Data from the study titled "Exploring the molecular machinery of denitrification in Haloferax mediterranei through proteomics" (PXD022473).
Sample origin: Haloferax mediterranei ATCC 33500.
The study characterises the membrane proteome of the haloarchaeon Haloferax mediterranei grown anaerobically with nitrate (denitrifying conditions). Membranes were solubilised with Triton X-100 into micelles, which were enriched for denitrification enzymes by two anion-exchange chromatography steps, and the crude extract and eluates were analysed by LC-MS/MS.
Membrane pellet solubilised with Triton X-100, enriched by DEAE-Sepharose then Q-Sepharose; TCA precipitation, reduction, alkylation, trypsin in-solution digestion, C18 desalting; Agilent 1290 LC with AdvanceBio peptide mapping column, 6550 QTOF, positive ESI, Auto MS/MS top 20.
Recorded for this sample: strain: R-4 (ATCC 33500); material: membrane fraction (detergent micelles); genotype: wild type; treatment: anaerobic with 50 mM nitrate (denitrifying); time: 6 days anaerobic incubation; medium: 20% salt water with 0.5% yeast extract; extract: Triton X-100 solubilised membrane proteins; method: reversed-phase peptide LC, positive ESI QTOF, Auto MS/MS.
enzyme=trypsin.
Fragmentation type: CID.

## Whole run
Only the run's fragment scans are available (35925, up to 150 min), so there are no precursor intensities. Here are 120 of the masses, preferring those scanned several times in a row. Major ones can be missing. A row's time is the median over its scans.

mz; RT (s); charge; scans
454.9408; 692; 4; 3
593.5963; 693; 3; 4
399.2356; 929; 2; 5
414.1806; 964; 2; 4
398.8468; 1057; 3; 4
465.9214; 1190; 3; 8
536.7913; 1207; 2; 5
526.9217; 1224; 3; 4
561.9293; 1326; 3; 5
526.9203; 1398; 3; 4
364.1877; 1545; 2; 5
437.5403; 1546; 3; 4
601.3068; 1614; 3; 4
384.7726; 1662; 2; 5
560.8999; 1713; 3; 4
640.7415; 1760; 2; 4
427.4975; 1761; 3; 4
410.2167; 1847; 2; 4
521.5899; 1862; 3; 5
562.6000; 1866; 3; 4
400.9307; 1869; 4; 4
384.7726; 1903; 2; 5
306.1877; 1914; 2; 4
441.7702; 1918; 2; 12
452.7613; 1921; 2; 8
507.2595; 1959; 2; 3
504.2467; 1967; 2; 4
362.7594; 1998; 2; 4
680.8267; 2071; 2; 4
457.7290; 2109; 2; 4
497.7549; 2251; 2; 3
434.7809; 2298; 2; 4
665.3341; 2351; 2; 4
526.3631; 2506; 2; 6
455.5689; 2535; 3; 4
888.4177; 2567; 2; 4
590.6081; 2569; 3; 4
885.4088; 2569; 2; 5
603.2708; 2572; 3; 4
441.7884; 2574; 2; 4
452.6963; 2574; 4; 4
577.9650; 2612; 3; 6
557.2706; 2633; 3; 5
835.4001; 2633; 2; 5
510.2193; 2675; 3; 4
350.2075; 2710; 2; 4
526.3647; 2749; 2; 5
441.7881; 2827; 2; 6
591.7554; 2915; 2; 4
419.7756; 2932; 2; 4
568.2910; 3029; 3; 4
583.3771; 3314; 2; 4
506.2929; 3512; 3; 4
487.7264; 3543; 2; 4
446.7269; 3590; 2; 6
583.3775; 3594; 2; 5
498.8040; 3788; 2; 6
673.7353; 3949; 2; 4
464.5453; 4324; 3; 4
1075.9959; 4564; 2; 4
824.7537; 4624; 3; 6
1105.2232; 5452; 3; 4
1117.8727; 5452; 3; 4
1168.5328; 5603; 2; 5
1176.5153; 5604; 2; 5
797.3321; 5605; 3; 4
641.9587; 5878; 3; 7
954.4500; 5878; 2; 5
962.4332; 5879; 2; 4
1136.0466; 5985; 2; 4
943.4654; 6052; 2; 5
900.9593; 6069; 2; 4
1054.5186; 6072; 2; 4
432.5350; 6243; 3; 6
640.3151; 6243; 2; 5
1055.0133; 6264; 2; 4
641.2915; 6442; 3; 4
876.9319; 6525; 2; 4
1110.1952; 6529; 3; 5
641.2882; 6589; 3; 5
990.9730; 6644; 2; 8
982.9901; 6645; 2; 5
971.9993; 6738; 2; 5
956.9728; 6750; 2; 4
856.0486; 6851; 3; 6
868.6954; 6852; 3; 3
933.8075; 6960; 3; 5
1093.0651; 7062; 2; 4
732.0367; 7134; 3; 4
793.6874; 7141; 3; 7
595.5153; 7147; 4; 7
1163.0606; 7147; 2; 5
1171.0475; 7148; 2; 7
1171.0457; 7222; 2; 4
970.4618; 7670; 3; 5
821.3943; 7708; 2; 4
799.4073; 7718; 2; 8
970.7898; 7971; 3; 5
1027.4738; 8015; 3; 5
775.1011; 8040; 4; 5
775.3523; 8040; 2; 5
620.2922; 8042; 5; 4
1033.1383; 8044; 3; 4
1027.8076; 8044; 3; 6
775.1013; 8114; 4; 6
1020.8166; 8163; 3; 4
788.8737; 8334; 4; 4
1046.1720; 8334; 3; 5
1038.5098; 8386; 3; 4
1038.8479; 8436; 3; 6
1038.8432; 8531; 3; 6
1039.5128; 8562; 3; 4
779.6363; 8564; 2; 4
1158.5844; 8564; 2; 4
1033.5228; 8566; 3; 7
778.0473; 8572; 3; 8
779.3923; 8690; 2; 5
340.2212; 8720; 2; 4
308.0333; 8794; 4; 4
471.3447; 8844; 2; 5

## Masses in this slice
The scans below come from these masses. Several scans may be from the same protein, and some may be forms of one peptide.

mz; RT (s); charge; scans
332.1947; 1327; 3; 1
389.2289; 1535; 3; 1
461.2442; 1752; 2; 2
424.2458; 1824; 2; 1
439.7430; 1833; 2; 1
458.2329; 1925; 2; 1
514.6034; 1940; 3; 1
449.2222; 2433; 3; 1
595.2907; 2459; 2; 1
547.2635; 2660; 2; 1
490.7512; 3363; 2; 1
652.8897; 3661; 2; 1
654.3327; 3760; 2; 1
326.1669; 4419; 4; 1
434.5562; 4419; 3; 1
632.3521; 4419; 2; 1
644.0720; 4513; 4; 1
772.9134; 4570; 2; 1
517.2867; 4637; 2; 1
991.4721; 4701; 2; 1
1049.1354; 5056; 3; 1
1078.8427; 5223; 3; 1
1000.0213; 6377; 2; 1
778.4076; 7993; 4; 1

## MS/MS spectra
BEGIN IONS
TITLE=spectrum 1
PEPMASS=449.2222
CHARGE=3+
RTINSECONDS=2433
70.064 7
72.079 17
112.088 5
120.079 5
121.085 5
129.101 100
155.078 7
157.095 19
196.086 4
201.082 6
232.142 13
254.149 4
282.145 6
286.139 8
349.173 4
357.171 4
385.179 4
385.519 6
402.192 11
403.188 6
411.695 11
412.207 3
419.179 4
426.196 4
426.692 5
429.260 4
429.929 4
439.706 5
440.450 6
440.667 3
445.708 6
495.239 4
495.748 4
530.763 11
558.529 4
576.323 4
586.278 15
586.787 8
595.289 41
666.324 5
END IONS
Shortlist:
1) GVEAVSHAFTDGR, 99%
Protein: 2,3-bisphosphoglycerate-independent phosphoglycerate mutase (gpm, I3R7K1)
Identified fragments:
mz,ion
72.079,imm V
112.088,imm R-NH3
120.079,imm F
129.101,a_2
157.095,b_2
232.142,y_2
286.139,b_3
357.171,b_4
402.192,y_7(2+)
445.708,y_8(2+)
495.239,y_9(2+)
530.763,y_10(2+)
586.278,b_12(2+)
595.289,y_5
666.324,y_6

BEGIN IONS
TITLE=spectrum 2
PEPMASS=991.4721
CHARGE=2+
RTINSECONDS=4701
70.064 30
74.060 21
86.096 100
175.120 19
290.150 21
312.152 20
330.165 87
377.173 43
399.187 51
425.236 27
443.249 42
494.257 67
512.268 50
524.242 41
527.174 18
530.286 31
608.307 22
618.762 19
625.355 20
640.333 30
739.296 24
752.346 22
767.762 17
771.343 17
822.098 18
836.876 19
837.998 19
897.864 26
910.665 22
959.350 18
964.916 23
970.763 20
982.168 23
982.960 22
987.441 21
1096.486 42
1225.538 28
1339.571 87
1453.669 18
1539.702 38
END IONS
Shortlist:
1) LSELSINETENDLFSDR, 99%
Protein: Gas vesicle protein F (gvpF, Q02231)
Identified fragments:
mz,ion
74.060,imm T
86.096,imm L/I
175.120,y_1
290.150,y_2
312.152,b_3-H2O
330.165,b_3
377.173,y_3
425.236,b_4-H2O
443.249,b_4
512.268,b_5-H2O
524.242,y_4
530.286,b_5
625.355,b_6-H2O
752.346,y_6
982.960,precursor-NH3(2+)
1096.486,y_9
1225.538,y_10
1339.571,y_11
1539.702,y_13

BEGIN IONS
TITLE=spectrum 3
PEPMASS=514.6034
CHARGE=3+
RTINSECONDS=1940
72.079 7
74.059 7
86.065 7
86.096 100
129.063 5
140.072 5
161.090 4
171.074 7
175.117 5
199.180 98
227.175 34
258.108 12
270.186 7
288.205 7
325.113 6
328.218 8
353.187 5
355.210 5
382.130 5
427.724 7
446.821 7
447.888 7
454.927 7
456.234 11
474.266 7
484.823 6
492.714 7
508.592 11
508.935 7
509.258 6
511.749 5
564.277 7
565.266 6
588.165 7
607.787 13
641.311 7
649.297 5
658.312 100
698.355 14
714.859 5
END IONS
Shortlist:
1) IITSSEGGVSHDAIR, 99%
Protein: Gas vesicle protein F (gvpF, Q02231)
Identified fragments:
mz,ion
72.079,imm V
74.059,imm T
86.096,imm L/I
175.117,y_1
199.180,a_2
227.175,b_2
288.205,y_2
328.218,b_3
427.724,y_8(2+)
456.234,y_9(2+)
474.266,y_4
508.592,precursor-H2O(3+)
508.935,precursor-NH3(3+)
511.749,y_10-H2O(2+)
564.277,y_11(2+)
607.787,y_12(2+)
649.297,y_13-H2O(2+)
658.312,y_13(2+)
698.355,y_6
714.859,y_14(2+)

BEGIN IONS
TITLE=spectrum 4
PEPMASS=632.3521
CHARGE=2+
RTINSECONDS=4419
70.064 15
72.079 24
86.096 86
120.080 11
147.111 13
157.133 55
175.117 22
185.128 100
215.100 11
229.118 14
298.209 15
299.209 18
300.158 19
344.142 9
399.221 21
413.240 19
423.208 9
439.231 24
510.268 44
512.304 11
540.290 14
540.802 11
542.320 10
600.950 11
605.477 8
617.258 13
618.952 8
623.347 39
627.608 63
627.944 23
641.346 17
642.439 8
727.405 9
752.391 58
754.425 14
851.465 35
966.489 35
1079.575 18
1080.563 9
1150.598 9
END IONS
Shortlist:
1) LALDVEIATYR, 99%
Protein: Keratin, type II cytoskeletal 2 epidermal (KRT2, P35908, Homo sapiens) (or a close relative), a common contaminant
Identified fragments:
mz,ion
72.079,imm V
86.096,imm L/I
157.133,a_2
175.117,y_1
185.128,b_2
215.100,int DV
229.118,int LD
298.209,b_3
344.142,int DVE
399.221,int ALDV
413.240,b_4
439.231,y_3
510.268,y_4
512.304,b_5
540.290,y_9(2+)
623.347,y_5
641.346,b_6
752.391,y_6
754.425,b_7
851.465,y_7
966.489,y_8
1079.575,y_9
1150.598,y_10

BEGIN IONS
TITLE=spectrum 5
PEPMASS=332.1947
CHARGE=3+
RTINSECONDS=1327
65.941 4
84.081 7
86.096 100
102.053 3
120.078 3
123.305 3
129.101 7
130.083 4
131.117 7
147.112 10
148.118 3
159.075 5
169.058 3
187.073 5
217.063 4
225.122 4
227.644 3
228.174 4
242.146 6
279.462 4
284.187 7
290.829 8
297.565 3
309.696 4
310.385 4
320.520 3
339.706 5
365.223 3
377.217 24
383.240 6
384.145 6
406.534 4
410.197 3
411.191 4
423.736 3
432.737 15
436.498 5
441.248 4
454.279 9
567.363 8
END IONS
Shortlist:
1) LQGEIAHVK, 99%
Protein: Keratin, type II cytoskeletal 2 epidermal (KRT2, P35908, Homo sapiens) (or a close relative), a common contaminant
Identified fragments:
mz,ion
84.081,imm K-NH3
86.096,imm L/I
147.112,y_1
187.073,int GE
225.122,b_2-NH3
227.644,y_4(2+)
242.146,b_2
284.187,y_5(2+)
339.706,y_6-H2O(2+)
377.217,y_7(2+)
383.240,y_3
410.197,b_4-H2O
411.191,b_4-NH3
432.737,y_8-NH3(2+)
441.248,y_8(2+)
454.279,y_4
567.363,y_5

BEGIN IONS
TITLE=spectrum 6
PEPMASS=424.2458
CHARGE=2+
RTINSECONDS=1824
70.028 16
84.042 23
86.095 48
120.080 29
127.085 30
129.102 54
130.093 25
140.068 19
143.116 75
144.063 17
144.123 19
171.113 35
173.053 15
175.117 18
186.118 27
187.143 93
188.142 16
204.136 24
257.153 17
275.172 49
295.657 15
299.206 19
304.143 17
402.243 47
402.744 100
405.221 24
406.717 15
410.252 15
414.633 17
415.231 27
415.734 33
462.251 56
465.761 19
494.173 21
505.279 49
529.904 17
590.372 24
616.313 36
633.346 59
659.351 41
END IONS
Shortlist:
1) TLK(carb)GVMR, 90%
Protein: Gas vesicle protein F (gvpF, Q02231)
Identified fragments:
mz,ion
86.095,imm L/I
175.117,y_1
187.143,a_2
405.221,y_3
415.231,precursor-H2O(2+)
415.734,precursor-NH3(2+)
462.251,y_4
616.313,y_5-NH3
633.346,y_5

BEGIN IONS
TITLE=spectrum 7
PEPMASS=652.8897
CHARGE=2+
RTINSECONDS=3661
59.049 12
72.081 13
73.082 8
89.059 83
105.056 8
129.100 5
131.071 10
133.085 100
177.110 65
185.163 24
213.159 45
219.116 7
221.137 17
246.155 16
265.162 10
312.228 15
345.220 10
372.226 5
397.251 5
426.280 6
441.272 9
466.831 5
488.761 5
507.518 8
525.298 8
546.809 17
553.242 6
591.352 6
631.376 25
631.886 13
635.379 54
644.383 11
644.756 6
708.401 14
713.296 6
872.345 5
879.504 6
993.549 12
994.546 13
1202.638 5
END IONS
Shortlist:
1) LVVNK(carb)SYLVAR, 90%
Protein: Gas vesicle protein F (gvpF, Q02231)
Identified fragments:
mz,ion
72.081,imm V
185.163,a_2
213.159,b_2
246.155,y_2
312.228,b_3
345.220,y_3
488.761,y_8-NH3(2+)
546.809,y_9(2+)
708.401,y_6
879.504,y_7
993.549,y_8
994.546,y_8 13C

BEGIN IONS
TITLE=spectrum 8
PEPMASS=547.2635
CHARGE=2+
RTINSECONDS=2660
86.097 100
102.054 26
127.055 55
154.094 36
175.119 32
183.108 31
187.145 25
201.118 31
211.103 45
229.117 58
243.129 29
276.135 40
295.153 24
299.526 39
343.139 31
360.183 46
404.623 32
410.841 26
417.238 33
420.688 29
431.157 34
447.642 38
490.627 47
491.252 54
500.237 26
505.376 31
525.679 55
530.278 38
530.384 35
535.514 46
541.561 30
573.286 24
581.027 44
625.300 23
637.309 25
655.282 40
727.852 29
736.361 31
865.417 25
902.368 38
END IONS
Shortlist:
1) EVEFDGEIR, 98%
Protein: 2,3-bisphosphoglycerate-independent phosphoglycerate mutase (gpm, I3R7K1)
Identified fragments:
mz,ion
86.097,imm L/I
102.054,a_1
175.119,y_1
229.117,b_2
295.153,y_5(2+)
417.238,y_3
736.361,y_6
865.417,y_7

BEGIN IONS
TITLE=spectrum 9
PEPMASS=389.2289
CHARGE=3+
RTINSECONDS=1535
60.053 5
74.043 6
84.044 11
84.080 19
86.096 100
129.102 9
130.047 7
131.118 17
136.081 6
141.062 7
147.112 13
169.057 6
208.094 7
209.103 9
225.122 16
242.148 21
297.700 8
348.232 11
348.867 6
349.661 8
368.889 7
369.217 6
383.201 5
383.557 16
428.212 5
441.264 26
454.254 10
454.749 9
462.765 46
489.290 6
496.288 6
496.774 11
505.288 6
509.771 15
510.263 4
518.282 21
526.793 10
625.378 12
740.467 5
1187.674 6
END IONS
Against scan 5, this peptide measures about 171.10 Da heavier. Recurring here: that scan's b_2 and y_1. Shifted by that mass, divided by the ion's charge: scan 5's y_4 to 625.378 (y_5 here), y_7(2+) to 462.765 (y_8(2+) here), y_8(2+) to 526.793 (y_9(2+) here).
Shortlist:
1) LQGEIAHVK(carb)K, 85%
Protein: Keratin, type II cytoskeletal 2 epidermal (KRT2, P35908, Homo sapiens) (or a close relative), a common contaminant
Identified fragments:
mz,ion
84.044,imm E-H2O
84.080,imm K-NH3
86.096,imm L/I
129.102,y_1-H2O
147.112,y_1
209.103,int AH
225.122,b_2-NH3
242.148,b_2
428.212,b_4
454.254,y_8-NH3(2+)
462.765,y_8(2+)
518.282,y_9-NH3(2+)
526.793,y_9(2+)
625.378,y_5

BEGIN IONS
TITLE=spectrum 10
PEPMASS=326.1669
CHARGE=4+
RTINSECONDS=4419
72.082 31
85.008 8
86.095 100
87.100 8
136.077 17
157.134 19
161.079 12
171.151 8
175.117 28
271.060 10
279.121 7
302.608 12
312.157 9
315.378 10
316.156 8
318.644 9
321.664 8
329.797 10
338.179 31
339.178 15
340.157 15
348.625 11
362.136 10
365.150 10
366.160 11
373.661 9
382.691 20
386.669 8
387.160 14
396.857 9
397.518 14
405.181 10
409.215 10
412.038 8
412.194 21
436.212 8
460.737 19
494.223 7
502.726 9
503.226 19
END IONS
Shortlist: no reliable match

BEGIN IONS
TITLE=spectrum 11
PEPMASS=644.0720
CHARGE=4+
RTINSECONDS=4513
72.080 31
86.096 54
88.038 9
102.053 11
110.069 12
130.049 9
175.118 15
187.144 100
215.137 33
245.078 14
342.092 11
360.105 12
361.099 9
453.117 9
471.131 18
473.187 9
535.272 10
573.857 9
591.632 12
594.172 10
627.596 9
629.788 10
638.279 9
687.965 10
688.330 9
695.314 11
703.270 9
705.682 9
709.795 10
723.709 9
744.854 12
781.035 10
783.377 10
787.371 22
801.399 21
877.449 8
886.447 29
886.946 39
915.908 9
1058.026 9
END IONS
Shortlist:
1) TLEDEDVGIIVMHEHDLDHLSR, 90%
Protein: A-type ATP synthase subunit F (atpF, I3R1D0)
Identified fragments:
mz,ion
72.080,imm V
86.096,imm L/I
88.038,imm D
102.053,imm E
110.069,imm H
175.118,y_1
187.144,a_2
215.137,b_2
342.092,int DED-H2O
360.105,int DED
629.788,y_10(2+)
695.314,y_11(2+)
703.270,b_6
705.682,y_18(3+)
744.854,y_12(2+)
801.399,y_13(2+)
877.449,y_15-H2O(2+)
886.447,y_15(2+)
886.946,y_15(2+) 13C
1058.026,y_18(2+)

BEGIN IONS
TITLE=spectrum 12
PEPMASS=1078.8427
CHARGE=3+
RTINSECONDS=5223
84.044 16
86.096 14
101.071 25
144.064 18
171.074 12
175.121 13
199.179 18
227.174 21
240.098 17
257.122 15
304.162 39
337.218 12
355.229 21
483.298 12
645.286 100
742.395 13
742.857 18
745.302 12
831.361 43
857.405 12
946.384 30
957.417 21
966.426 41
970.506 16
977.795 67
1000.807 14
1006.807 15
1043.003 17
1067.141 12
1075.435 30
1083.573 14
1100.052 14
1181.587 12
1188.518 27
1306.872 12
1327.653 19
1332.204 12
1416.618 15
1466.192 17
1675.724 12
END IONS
Shortlist:
1) M(ox)REVEESAKIIQQC(cam)VDLLEDWPEDER isolated at M+1, 90%
Identified fragments:
mz,ion
84.044,imm E-H2O
86.096,imm L/I
101.071,imm Q
144.064,b_2-NH3(2+)
175.121,y_1
199.179,int II-CO
227.174,int II
304.162,y_2
645.286,y_5
831.361,y_6
946.384,y_7
957.417,y_15-H2O(2+)
966.426,y_15(2+)
1075.435,y_8
1188.518,y_9
1416.618,y_11
1675.724,y_13

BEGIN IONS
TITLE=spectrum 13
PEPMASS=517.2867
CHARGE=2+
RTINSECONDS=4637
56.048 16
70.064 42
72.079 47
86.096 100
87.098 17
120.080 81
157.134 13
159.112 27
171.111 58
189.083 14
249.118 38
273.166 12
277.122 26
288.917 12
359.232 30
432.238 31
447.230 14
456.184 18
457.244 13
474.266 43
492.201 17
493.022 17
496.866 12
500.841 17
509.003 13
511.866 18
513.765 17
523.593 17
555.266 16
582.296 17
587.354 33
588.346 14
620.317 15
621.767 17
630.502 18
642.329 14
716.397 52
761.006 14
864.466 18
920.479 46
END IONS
Shortlist:
1) LGFELDALR, 99%
Protein: Phosphoribosylformylglycinamidine synthase subunit PurS (purS, I3R6S5)
Identified fragments:
mz,ion
86.096,imm L/I
87.098,imm L/I 13C
120.080,imm F
171.111,b_2
277.122,int FE
432.238,y_7(2+)
447.230,b_4
457.244,y_4-NH3
474.266,y_4
587.354,y_5
716.397,y_6
920.479,y_8

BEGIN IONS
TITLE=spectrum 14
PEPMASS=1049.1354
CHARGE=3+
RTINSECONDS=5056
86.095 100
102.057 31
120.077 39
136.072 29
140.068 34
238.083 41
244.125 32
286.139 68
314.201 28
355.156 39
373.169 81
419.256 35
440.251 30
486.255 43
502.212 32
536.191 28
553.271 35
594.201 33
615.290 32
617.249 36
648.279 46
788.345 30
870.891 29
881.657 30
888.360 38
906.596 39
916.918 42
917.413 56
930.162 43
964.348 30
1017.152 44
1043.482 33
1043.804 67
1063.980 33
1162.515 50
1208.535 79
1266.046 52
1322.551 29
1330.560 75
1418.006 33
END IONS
Shortlist:
1) IGDSIEDGSFYENEAITAAYDHVEETGGR, 90%
Protein: 2,3-bisphosphoglycerate-independent phosphoglycerate mutase (gpm, I3R7K1)
Identified fragments:
mz,ion
86.095,imm L/I
286.139,b_3
355.156,b_4-H2O
373.169,b_4
486.255,b_5
615.290,b_6
916.918,y_17(2+)
917.413,y_17(2+) 13C
1162.515,y_10
1208.535,y_22(2+)
1266.046,y_23(2+)
1330.560,y_24(2+)

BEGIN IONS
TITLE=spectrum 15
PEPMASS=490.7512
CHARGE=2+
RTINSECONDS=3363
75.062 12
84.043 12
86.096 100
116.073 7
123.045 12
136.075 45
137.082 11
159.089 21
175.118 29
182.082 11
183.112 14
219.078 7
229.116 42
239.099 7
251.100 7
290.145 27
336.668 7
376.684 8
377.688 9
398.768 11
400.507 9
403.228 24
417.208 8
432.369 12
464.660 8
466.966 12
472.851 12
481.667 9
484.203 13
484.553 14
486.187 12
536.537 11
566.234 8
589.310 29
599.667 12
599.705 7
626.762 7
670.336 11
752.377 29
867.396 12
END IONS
Shortlist:
1) LDYWIDR, 90%
Protein: Epimerase (HFX_0842, I3R2V3)
Identified fragments:
mz,ion
86.096,imm L/I
136.075,imm Y
175.118,y_1
229.116,b_2
290.145,y_2
376.684,y_5(2+)
403.228,y_3
589.310,y_4
752.377,y_5
867.396,y_6

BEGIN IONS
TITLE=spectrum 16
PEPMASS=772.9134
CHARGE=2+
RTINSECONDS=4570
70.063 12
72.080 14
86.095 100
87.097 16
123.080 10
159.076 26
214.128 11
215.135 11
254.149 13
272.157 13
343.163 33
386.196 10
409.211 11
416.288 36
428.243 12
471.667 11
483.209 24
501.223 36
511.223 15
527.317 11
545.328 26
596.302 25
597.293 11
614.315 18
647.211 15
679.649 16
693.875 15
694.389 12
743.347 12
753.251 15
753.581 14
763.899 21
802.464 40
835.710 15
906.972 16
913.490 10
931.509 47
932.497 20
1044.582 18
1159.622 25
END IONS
Shortlist:
1) SALNDIEGTVELGVK, 99%
Protein: Gas vesicle protein F (gvpF, Q02231)
Identified fragments:
mz,ion
72.080,imm V
86.095,imm L/I
87.097,imm L/I 13C
159.076,b_2
254.149,b_3-H2O
272.157,b_3
343.163,int LND
416.288,y_4
501.223,b_5
527.317,y_5-H2O
545.328,y_5
596.302,b_6-H2O
597.293,b_6-NH3
614.315,b_6
693.875,y_13(2+)
743.347,b_7
763.899,precursor-H2O(2+)
802.464,y_8
913.490,y_9-H2O
931.509,y_9
1044.582,y_10
1159.622,y_11

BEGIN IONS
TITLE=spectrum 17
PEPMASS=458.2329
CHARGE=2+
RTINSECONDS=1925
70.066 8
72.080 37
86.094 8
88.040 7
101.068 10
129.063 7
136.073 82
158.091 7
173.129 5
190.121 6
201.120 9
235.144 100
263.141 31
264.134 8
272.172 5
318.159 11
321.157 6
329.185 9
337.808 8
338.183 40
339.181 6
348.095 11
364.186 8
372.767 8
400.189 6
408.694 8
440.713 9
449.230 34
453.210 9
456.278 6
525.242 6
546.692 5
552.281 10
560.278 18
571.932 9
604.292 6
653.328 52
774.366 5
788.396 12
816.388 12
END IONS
Shortlist:
1) VYTVDYR, 98%
Protein: Gas vesicle protein F (gvpF, Q02231)
Identified fragments:
mz,ion
72.080,imm V
88.040,imm D
136.073,imm Y
158.091,y_1-NH3
235.144,a_2
263.141,b_2
318.159,y_5-H2O(2+)
321.157,y_2-NH3
338.183,y_2
364.186,b_3
400.189,y_6-NH3(2+)
408.694,y_6(2+)
449.230,precursor-H2O(2+)
453.210,y_3
552.281,y_4
560.278,b_5-H2O
653.328,y_5
816.388,y_6

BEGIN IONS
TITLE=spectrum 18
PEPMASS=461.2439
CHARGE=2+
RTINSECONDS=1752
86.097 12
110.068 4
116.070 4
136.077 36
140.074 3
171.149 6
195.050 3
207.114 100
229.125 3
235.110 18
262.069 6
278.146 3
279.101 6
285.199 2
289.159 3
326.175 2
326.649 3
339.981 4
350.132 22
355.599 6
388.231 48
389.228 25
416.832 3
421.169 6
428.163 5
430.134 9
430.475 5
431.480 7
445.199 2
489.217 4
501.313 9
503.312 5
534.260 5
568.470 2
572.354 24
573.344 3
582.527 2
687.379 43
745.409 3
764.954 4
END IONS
Shortlist:
1) AYDAIVNR, 98%
Protein: 2,3-bisphosphoglycerate-independent phosphoglycerate mutase (gpm, I3R7K1)
Identified fragments:
mz,ion
86.097,imm L/I
136.077,imm Y
207.114,a_2
235.110,b_2
289.159,y_2
350.132,b_3
388.231,y_3
421.169,b_4
501.313,y_4
534.260,b_5
572.354,y_5
687.379,y_6

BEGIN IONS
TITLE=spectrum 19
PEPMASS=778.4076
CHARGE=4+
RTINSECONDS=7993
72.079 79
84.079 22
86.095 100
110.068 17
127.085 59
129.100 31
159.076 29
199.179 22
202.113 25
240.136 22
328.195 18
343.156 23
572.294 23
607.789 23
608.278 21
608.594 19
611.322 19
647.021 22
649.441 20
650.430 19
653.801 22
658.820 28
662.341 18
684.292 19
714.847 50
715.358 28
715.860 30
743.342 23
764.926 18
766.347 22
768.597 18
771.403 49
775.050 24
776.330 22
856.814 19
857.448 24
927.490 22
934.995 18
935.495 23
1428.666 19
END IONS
Shortlist:
1) SALNDIEGTVELGVK(carb)IITSSEGGVSHDAIR, 35%
Protein: Gas vesicle protein F (gvpF, Q02231), if the peptide is right
Identified fragments:
mz,ion
72.079,imm V
86.095,imm L/I
159.076,b_2
328.195,int GVK(carb)
607.789,y_12(2+)
611.322,y_5
714.847,y_14(2+)
771.403,y_15(2+)
934.995,y_18(2+)
935.495,y_18(2+) 13C

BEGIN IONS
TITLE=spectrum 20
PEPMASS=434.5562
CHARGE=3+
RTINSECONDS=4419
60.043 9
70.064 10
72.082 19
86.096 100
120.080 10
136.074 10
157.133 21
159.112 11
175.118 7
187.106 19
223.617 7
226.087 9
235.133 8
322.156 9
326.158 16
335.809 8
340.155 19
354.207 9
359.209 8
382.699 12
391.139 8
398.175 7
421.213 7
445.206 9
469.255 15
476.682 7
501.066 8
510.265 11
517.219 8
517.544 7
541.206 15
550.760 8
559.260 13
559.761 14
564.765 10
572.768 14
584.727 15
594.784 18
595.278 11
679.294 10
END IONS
Relative to scan 4, this peptide measures about 37.96 Da heavier. Recurring here: that scan's y_1 and y_4. Moved by the same mass, divided by the ion's charge: scan 4's y_9(2+) to 559.260.
Shortlist:
1) LALDVEIATYR + a potassium ion in place of a proton (+37.956 Da) (site open), 65%
Protein: Keratin, type II cytoskeletal 2 epidermal (KRT2, P35908, Homo sapiens) (or a close relative), a common contaminant, if the peptide is right
Identified fragments:
mz,ion
72.082,imm V
86.096,imm L/I
136.074,imm Y
157.133,a_2
175.118,y_1
421.213,y_3-H2O
510.265,y_4
559.260,y_9(2+)
559.761,y_9(2+) 13C
594.784,y_10(2+)

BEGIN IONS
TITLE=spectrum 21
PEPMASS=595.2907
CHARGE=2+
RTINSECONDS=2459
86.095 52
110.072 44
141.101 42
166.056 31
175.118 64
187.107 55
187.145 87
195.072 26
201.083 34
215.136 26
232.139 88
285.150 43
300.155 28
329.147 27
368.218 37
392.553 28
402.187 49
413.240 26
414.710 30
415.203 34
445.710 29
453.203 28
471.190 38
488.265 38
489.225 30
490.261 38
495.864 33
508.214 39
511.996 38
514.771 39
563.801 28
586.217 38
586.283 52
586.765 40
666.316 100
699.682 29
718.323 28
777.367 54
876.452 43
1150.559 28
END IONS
Relative to scan 1, this peptide measures about 156.08 Da lighter. Recurring here: that scan's y_2, y_6, y_7(2+) and y_8(2+).
Shortlist:
1) EAVSHAFTDGR, 90%
Protein: 2,3-bisphosphoglycerate-independent phosphoglycerate mutase (gpm, I3R7K1)
Identified fragments:
mz,ion
110.072,imm H
175.118,y_1
201.083,b_2
232.139,y_2
300.155,b_3
402.187,y_7(2+)
445.710,y_8(2+)
586.283,precursor-H2O(2+)
586.765,precursor-NH3(2+)
666.316,y_6

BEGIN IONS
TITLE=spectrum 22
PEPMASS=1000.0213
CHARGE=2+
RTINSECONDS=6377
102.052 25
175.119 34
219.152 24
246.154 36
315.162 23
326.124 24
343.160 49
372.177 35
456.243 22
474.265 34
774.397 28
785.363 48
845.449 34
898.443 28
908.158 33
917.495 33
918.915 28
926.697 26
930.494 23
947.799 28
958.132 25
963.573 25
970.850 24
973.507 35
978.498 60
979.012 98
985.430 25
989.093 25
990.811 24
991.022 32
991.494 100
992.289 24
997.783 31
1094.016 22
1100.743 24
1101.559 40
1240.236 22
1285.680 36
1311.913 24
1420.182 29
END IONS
Shortlist:
1) LNDLEEALQQAK(carb)EDLAR, 90%
Protein: Keratin, type II cytoskeletal 2 epidermal (KRT2, P35908, Homo sapiens) (or a close relative), a common contaminant
Identified fragments:
mz,ion
175.119,y_1
246.154,y_2
315.162,a_3
343.160,b_3
372.177,int LEE
456.243,b_4
474.265,y_4
785.363,b_7
845.449,y_7
898.443,b_8
973.507,y_8
991.494,precursor-NH3(2+)
1101.559,y_9
1285.680,y_11

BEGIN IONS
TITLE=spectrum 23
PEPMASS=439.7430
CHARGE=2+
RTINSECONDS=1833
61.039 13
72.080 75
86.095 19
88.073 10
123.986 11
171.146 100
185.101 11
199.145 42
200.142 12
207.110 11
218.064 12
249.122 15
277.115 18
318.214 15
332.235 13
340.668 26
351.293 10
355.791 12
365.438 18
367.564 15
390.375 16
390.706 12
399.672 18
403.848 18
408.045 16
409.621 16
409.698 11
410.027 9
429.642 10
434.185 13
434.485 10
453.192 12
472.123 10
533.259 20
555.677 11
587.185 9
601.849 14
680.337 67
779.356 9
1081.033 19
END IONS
Shortlist:
1) VVFEAASR, 80%
Protein: Epimerase (HFX_0842, I3R2V3), if the peptide is right
Identified fragments:
mz,ion
72.080,imm V
171.146,a_2
199.145,b_2
318.214,a_3
340.668,y_6(2+)
533.259,y_5
680.337,y_6

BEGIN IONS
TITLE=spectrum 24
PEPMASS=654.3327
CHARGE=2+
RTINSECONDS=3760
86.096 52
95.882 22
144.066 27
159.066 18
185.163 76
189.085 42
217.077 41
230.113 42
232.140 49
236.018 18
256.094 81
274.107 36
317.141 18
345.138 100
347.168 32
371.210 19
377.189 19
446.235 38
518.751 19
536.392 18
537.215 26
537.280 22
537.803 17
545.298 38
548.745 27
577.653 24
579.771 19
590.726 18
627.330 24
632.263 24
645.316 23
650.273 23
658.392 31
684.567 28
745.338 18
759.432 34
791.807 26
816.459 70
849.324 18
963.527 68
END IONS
Shortlist:
1) DTGAFGTLVVDGR, 99%
Protein: 2,3-bisphosphoglycerate-independent phosphoglycerate mutase (gpm, I3R7K1)
Identified fragments:
mz,ion
86.096,imm L/I
189.085,a_2
230.113,int TGA
232.140,y_2
256.094,b_3-H2O
274.107,b_3
345.138,b_4
347.168,y_3
371.210,y_7-H2O(2+)
446.235,y_4
537.280,y_11-H2O(2+)
545.298,y_5
632.263,b_7-H2O
645.316,precursor-H2O(2+)
650.273,b_7
658.392,y_6
745.338,b_8-H2O
759.432,y_7
816.459,y_8
963.527,y_9

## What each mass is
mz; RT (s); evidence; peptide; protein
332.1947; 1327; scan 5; LQGEIAHVK; KRT2 of Homo sapiens (or a close relative), a contaminant
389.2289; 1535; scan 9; LQGEIAHVK(carb)K; KRT2 of Homo sapiens (or a close relative), a contaminant
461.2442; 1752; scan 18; AYDAIVNR; gpm
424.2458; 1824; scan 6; TLK(carb)GVMR; gvpF
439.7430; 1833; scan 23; VVFEAASR (uncertain); Epimerase (I3R2V3), if the peptide is right
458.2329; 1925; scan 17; VYTVDYR; gvpF
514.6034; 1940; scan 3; IITSSEGGVSHDAIR; gvpF
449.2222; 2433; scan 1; GVEAVSHAFTDGR; gpm
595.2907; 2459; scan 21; EAVSHAFTDGR; gpm
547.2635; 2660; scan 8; EVEFDGEIR; gpm
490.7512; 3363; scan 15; LDYWIDR; Epimerase (I3R2V3)
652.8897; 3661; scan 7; LVVNK(carb)SYLVAR; gvpF
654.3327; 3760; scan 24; DTGAFGTLVVDGR; gpm
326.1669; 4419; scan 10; not assigned; -
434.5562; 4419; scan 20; LALDVEIATYR and a potassium ion in place of a proton (+37.956 Da), position not fixed by the fragments (uncertain); KRT2 of Homo sapiens (or a close relative), a contaminant, if the peptide is right
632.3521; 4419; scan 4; LALDVEIATYR; KRT2 of Homo sapiens (or a close relative), a contaminant
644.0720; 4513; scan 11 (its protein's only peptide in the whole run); TLEDEDVGIIVMHEHDLDHLSR; atpF (rests on one peptide)
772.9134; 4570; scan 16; SALNDIEGTVELGVK; gvpF
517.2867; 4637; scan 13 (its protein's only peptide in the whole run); LGFELDALR; purS (rests on one peptide)
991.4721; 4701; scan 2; LSELSINETENDLFSDR; gvpF
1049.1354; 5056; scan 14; IGDSIEDGSFYENEAITAAYDHVEETGGR; gpm
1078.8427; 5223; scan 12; M(ox)REVEESAKIIQQC(cam)VDLLEDWPEDER isolated at M+1; -
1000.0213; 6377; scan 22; LNDLEEALQQAK(carb)EDLAR; KRT2 of Homo sapiens (or a close relative), a contaminant
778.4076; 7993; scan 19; SALNDIEGTVELGVK(carb)IITSSEGGVSHDAIR (only a guess); gvpF, if the peptide is right

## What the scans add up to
- Scans 1, 8, 14, 18, 21 and 24: 6 peptides of 2,3-bisphosphoglycerate-independent phosphoglycerate mutase (gpm, I3R7K1). These scans cover residues 35-47, 79-107, 137-149, 197-204 and 339-347 of its 532 residues.
- Scans 2, 3, 6, 7, 16 and 17: 6 peptides of Gas vesicle protein F (gvpF, Q02231). These scans cover residues 29-35, 89-95, 103-132 and 139-166 of its 213 residues. Scan 19 may belong here too.
- Scans 4, 5, 9 and 22: 4 peptides of Keratin, type II cytoskeletal 2 epidermal (KRT2, P35908, Homo sapiens), a common contaminant. These scans cover residues 406-415, 442-458 and 471-481 of its 639 residues. Scan 20 may belong here too.